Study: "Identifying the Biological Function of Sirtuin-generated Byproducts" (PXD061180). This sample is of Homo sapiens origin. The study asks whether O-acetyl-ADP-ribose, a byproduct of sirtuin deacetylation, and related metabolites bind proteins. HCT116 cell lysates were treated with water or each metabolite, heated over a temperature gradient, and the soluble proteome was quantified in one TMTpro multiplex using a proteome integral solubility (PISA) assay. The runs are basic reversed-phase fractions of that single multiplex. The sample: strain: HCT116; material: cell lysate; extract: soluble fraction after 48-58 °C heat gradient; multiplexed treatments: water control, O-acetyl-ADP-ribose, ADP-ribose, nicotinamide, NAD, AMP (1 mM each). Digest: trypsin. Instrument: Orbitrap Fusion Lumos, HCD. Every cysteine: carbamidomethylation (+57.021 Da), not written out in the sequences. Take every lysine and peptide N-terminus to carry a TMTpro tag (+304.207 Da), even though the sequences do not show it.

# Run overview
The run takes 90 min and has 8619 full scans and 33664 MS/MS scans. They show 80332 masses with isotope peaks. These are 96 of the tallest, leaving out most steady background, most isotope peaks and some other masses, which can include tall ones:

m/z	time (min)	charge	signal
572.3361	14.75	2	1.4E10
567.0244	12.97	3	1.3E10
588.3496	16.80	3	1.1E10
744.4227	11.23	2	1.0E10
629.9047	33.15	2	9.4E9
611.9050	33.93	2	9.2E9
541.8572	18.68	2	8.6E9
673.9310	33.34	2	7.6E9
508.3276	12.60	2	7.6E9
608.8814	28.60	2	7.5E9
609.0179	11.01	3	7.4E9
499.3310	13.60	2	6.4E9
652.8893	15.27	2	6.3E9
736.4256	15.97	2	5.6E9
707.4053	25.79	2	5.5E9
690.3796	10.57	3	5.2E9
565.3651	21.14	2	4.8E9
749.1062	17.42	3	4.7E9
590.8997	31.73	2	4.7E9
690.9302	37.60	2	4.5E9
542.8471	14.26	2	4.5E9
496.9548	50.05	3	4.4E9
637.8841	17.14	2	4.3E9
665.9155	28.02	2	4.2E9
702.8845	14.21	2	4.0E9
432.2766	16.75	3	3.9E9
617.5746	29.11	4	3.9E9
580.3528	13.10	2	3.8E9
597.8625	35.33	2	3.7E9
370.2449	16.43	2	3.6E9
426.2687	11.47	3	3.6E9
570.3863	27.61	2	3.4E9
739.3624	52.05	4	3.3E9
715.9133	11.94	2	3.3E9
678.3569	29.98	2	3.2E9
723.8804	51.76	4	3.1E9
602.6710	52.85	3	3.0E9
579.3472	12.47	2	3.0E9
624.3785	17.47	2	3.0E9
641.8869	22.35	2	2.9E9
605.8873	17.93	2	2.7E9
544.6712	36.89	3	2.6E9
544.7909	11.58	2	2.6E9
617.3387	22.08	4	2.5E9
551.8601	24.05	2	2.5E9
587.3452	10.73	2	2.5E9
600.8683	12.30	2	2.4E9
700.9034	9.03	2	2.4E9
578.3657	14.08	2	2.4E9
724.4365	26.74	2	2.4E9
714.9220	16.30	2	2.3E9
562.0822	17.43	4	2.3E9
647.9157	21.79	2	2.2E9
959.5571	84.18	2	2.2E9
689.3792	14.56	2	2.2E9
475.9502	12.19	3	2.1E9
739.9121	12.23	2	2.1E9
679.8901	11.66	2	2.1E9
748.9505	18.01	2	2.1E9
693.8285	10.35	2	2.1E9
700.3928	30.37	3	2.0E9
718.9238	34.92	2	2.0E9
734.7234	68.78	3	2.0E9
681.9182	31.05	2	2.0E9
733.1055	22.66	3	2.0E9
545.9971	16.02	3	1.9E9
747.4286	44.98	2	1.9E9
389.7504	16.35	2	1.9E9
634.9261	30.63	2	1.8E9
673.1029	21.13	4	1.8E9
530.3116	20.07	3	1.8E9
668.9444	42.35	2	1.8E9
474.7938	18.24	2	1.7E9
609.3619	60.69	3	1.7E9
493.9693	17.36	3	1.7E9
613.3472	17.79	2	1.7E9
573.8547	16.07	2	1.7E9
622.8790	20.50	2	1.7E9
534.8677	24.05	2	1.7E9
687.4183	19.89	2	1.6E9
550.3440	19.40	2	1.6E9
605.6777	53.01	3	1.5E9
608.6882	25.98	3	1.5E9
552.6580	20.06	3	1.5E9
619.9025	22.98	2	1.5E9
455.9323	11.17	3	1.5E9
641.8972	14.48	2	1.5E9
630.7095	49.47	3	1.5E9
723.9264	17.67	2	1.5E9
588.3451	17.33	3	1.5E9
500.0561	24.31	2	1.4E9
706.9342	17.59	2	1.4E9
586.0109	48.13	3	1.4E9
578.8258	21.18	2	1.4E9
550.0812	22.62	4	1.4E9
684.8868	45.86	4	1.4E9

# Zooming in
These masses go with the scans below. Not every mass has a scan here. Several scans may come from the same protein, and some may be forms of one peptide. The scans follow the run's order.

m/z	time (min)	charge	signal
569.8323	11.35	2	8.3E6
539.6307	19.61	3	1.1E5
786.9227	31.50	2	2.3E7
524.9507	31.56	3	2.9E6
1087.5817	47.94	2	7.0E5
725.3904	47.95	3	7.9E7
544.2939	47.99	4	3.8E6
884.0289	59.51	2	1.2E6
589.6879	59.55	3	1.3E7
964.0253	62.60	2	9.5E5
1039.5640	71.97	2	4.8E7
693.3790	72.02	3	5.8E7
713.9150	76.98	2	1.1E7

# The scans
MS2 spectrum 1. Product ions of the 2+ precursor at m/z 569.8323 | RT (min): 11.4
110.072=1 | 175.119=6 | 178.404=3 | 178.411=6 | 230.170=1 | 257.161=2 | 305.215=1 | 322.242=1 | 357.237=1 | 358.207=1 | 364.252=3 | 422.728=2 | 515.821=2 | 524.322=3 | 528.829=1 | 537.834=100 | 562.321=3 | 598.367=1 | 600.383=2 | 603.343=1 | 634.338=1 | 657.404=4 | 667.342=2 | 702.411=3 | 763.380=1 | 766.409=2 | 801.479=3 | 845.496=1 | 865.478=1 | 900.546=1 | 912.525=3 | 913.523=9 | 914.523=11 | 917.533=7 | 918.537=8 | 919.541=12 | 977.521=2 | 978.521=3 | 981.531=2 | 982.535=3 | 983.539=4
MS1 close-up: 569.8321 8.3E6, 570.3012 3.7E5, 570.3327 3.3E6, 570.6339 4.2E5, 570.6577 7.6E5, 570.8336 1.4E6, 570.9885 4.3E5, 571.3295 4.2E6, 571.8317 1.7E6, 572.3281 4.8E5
What each peak is:
175.119 y1 +R
600.383 y6
667.342 b4
766.409 b5 +V
865.478 b6 +V
257.161 y2-NH3
603.343 b4-CH4SO
702.411 b5-CH4SO
801.479 b6-CH4SO
900.546 b7-CH4SO
364.252 a1
537.834 parent-CH4SO^2
305.215 whole tag
Possible identities: {"SM[+15.9949]AGVVVR": "90%"}
Protein: Heterogeneous nuclear ribonucleoprotein M (HNRNPM, P52272)

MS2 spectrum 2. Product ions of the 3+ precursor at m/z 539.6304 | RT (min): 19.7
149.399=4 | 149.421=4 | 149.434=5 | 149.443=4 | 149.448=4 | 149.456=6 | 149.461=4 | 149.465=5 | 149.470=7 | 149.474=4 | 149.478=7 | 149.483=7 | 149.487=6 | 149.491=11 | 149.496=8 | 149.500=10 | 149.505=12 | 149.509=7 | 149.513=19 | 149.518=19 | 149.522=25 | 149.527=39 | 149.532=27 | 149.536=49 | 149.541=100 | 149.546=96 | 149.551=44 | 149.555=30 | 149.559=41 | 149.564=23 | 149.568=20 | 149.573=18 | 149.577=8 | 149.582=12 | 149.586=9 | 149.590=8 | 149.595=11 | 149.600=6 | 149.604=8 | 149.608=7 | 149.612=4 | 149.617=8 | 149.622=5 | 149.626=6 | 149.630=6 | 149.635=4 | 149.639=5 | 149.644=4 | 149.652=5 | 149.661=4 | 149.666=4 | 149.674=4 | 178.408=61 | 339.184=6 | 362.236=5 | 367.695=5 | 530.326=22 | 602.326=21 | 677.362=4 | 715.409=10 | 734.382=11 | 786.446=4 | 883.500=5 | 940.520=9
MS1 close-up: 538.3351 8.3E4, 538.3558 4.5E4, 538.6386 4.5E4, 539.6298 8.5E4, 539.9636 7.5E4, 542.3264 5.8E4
What each peak is:
602.326 y6
715.409 y7 +L
786.446 y8 +A
883.500 y9 +P
940.520 y10 +G
362.236 b1 +G
530.326 b3 +PA
677.362 b4 +M[+15.9949]
734.382 b5 +G
Possible identities: {"GPAM[+15.9949]GPALGAGIER": "90%"}
Protein: Heterogeneous nuclear ribonucleoprotein M (HNRNPM, P52272)

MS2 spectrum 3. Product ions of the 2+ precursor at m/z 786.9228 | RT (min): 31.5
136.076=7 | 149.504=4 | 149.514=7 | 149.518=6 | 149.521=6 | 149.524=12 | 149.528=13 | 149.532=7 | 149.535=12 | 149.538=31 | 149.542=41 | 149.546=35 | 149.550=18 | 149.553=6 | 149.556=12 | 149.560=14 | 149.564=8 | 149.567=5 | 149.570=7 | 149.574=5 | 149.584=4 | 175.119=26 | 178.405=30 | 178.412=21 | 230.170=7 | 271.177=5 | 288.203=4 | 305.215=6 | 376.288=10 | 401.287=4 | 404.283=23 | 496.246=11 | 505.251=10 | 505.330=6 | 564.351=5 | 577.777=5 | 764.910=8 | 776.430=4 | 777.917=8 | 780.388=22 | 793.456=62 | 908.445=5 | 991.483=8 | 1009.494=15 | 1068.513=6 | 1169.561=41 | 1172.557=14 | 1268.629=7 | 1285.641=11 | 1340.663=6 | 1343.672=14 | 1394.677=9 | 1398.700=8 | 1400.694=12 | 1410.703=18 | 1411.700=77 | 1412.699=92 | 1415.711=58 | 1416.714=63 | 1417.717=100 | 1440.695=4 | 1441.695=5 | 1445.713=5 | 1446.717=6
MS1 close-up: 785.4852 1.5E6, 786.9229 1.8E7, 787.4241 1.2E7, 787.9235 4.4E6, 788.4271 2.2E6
What each peak is:
175.119 y1 +R
288.203 y2 +L
401.287 y3 +L
564.351 y4 +Y
793.456 y6 +QT
1068.513 y8 +CD
1169.561 y9 +T
404.283 b1 +V
505.330 b2 +T
780.388 b4 +CD
908.445 b5 +Q
1009.494 b6 +T
1172.557 b7 +Y
1285.641 b8 +L
271.177 y2-NH3
776.430 y6-NH3
991.483 b6-H2O
376.288 a1
777.917 parent-H2O^2
136.076 immonium Y
305.215 whole tag
Possible identities: {"VTCDQTYLLR": "99%"}
Protein: LanC-like protein 2 (LANCL2, Q9NS86)

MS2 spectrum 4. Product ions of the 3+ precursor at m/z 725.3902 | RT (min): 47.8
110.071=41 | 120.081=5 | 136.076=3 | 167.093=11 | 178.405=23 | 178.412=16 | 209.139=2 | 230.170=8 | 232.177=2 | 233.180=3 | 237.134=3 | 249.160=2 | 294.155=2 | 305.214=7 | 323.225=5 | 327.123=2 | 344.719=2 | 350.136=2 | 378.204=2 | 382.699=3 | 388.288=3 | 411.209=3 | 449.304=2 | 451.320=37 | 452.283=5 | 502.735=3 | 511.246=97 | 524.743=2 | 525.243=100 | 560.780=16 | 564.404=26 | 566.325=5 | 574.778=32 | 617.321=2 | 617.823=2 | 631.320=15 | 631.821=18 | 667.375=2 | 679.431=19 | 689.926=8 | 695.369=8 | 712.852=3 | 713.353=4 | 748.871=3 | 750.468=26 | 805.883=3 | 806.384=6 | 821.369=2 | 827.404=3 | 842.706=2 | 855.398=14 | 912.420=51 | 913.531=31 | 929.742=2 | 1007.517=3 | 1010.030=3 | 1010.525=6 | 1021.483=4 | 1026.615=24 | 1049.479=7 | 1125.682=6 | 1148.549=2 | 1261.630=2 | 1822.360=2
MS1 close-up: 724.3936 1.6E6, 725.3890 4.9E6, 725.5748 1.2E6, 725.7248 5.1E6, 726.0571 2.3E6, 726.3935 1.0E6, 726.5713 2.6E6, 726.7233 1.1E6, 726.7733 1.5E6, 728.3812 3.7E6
What each peak is:
451.320 y1 +K
564.404 y2 +I
679.431 y3 +D
750.468 y4 +A
913.531 y5 +Y
1026.615 y6 +L
1125.682 y7 +V
452.283 b1 +F
566.325 b2 +N
695.369 b3 +E
855.398 b4 +C
912.420 b5 +G
1049.479 b6 +H
525.243 b6^2
1148.549 b7 +V
574.778 b7^2
1261.630 b8 +L
631.320 b8^2
712.852 b9^2 +Y
805.883 b11^2 +AD
667.375 a3
827.404 a4
1021.483 a6
209.139 internal HV-CO
237.134 internal HV
294.155 internal GHV
350.136 internal YAD
110.071 immonium H
120.081 immonium F
136.076 immonium Y
305.214 whole tag
631.821 b8^2 isotope
713.353 b9^2 isotope
Possible identities: {"FNECGHVLYADIK": "99%"}
Protein: Heterogeneous nuclear ribonucleoprotein M (HNRNPM, P52272)

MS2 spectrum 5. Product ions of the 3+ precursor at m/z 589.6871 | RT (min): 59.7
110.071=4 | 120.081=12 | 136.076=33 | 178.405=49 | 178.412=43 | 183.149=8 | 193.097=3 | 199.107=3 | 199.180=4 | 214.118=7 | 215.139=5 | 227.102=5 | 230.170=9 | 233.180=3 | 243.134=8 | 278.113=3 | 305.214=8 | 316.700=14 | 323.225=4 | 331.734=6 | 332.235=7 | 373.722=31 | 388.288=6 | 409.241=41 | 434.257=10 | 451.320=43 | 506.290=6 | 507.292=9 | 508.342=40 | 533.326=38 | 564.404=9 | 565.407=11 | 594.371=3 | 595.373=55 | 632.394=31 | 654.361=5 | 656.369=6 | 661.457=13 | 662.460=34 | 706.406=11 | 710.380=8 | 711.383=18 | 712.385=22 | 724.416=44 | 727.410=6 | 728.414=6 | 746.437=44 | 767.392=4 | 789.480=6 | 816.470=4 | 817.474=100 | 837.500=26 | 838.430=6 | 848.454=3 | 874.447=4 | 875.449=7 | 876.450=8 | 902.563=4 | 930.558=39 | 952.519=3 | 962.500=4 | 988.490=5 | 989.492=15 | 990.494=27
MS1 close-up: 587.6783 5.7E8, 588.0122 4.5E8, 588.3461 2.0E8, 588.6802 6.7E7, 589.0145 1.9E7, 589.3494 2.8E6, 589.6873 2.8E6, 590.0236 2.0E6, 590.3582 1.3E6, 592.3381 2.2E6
What each peak is:
451.320 y1 +K
508.342 y2 +G
595.373 y3 +S
724.416 y4 +E
837.500 y5 +I
434.257 b1 +E
533.326 b2 +V
632.394 b3 +V
746.437 b4 +N
817.474 b5 +A
930.558 b6 +I
706.406 y4-H2O
789.480 a5
902.563 a6
214.118 internal VN
215.139 internal IE-CO
243.134 internal IE
305.214 whole tag
Possible identities: {"EVVNAIIESGK": "99%"}
Protein: LanC-like protein 2 (LANCL2, Q9NS86)

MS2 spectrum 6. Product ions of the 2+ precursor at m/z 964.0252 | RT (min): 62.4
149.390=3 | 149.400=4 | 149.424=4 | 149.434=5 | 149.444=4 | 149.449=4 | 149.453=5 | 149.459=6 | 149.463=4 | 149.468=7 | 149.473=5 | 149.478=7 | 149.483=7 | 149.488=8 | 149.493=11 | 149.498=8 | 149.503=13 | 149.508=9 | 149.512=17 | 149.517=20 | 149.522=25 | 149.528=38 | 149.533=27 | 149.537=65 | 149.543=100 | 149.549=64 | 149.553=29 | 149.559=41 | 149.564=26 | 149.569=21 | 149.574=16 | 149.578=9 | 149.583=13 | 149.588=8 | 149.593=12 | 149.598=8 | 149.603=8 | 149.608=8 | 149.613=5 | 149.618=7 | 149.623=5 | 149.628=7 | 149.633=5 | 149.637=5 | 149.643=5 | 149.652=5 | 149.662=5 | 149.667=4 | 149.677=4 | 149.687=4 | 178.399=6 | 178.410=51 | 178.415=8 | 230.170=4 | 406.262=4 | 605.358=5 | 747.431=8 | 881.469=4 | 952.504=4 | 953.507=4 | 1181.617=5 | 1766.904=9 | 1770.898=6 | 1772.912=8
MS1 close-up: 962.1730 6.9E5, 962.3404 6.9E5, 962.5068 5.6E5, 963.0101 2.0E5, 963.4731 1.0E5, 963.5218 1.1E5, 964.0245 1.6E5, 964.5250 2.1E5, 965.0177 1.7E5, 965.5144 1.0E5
What each peak is:
605.358 y3 +GD[-18.0106]K
747.431 y5 +AA
406.262 b1 +T
881.469 b5
952.504 b6 +A
953.507 b6 isotope
Possible identities: {"TAFQEALDAAGD[-18.0106]K": "35%"}
Protein: Thioredoxin (TXN, P10599), if the peptide is right

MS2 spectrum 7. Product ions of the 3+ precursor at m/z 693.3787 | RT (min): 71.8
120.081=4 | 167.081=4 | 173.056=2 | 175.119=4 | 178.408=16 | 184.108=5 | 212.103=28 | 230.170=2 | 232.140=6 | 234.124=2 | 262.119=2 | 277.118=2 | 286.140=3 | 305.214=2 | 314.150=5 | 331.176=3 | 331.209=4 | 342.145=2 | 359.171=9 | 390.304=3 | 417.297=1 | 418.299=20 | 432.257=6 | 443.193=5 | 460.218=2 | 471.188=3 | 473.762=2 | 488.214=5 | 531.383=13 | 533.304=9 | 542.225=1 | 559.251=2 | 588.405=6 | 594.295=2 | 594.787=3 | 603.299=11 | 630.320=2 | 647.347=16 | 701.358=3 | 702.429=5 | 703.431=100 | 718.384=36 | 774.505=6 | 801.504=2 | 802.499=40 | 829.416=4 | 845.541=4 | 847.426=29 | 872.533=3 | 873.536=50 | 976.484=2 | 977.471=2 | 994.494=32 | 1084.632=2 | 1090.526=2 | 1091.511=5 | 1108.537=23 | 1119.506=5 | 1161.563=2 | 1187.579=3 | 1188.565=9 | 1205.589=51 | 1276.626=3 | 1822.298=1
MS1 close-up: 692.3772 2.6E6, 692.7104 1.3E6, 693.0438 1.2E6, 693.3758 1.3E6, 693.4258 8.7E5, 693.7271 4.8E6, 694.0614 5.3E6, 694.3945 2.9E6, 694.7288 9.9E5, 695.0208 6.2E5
What each peak is:
175.119 y1 +R
232.140 y2 +G
331.209 y3 +V
432.257 y4 +T
533.304 y5 +T
647.347 y6 +N
718.384 y7 +A
847.426 y8 +E
994.494 y9 +F
1108.537 y10 +N
1205.589 y11 +P
603.299 y11^2
1276.626 y12 +A
418.299 b1 +L
531.383 b2 +L
588.405 b3 +G
703.431 b4 +D
802.499 b5 +V
873.536 b6 +A
1084.632 b8 +PN
630.320 y6-NH3
701.358 y7-NH3
829.416 y8-H2O
976.484 y9-H2O
977.471 y9-NH3
1090.526 y10-H2O
1091.511 y10-NH3
1187.579 y11-H2O
1188.565 y11-NH3
594.295 y11-H2O^2
594.787 y11-NH3^2
390.304 a1
774.505 a5
845.541 a6
173.056 internal GD
184.108 internal PN-CO
212.103 internal PN
234.124 internal NF-CO
262.119 internal NF
277.118 internal FE
286.140 internal LGD
359.171 internal PNF
488.214 internal PNFE
559.251 internal PNFEA
120.081 immonium F
305.214 whole tag
Possible identities: {"LLGDVAPNFEANTTVGR": "99%"}
Protein: Peroxiredoxin-6 (PRDX6, P30041)

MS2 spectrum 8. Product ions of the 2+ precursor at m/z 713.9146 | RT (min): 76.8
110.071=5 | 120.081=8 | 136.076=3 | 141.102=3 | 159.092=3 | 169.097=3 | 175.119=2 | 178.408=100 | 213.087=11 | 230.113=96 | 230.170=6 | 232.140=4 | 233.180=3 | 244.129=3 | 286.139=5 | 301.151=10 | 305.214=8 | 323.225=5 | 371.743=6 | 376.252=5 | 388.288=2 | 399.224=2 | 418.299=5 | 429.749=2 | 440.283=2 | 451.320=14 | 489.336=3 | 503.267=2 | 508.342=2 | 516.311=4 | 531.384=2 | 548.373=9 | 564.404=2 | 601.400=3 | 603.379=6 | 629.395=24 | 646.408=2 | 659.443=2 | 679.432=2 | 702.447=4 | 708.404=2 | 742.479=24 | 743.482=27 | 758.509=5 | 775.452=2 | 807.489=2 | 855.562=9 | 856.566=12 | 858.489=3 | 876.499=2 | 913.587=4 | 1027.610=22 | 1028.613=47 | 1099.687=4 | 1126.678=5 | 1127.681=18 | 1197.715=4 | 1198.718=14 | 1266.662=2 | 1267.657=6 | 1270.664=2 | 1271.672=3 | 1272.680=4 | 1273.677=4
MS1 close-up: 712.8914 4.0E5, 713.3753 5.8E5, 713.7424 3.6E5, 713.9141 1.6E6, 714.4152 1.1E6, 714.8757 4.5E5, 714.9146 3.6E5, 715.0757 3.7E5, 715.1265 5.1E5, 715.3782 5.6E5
What each peak is:
230.113 y2 +PN
301.151 y3 +A
516.311 b3 +PGG
629.395 b4 +L
742.479 b5 +L
855.562 b6 +L
1027.610 b8 +GD
1126.678 b9 +V
1197.715 b10 +A
213.087 y2-NH3
601.400 a4
286.139 internal LGD
399.224 internal LLGD
305.214 whole tag
Possible identities: {"PGGLLLGDVAPN": "99%"}
Protein: Peroxiredoxin-6 (PRDX6, P30041)

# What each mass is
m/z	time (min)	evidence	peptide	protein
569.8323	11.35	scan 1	SM[+15.9949]AGVVVR	HNRNPM
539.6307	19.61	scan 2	GPAM[+15.9949]GPALGAGIER	HNRNPM
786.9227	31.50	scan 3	VTCDQTYLLR	LANCL2
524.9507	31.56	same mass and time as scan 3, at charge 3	VTCDQTYLLR	LANCL2
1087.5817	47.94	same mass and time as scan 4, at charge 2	FNECGHVLYADIK	HNRNPM
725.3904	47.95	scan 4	FNECGHVLYADIK	HNRNPM
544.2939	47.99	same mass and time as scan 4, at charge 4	FNECGHVLYADIK	HNRNPM
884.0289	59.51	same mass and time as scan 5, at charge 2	EVVNAIIESGK	LANCL2
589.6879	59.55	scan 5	EVVNAIIESGK	LANCL2
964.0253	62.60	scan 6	TAFQEALDAAGD[-18.0106]K (only a guess)	TXN, if the peptide is right
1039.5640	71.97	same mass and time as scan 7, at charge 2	LLGDVAPNFEANTTVGR	PRDX6
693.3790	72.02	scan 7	LLGDVAPNFEANTTVGR	PRDX6
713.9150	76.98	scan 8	PGGLLLGDVAPN	PRDX6

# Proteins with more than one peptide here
- Scans 1, 2 and 4: 3 peptides of Heterogeneous nuclear ribonucleoprotein M (HNRNPM, P52272). These scans cover residues 225-232, 593-606 and 673-685 of its 730 residues.
- Scans 3 and 5: 2 peptides of LanC-like protein 2 (LANCL2, Q9NS86). These scans cover residues 119-128 and 226-236 of its 450 residues.
- Scans 7 and 8: 2 peptides of Peroxiredoxin-6 (PRDX6, P30041). These scans cover residues 2-22 of its 224 residues.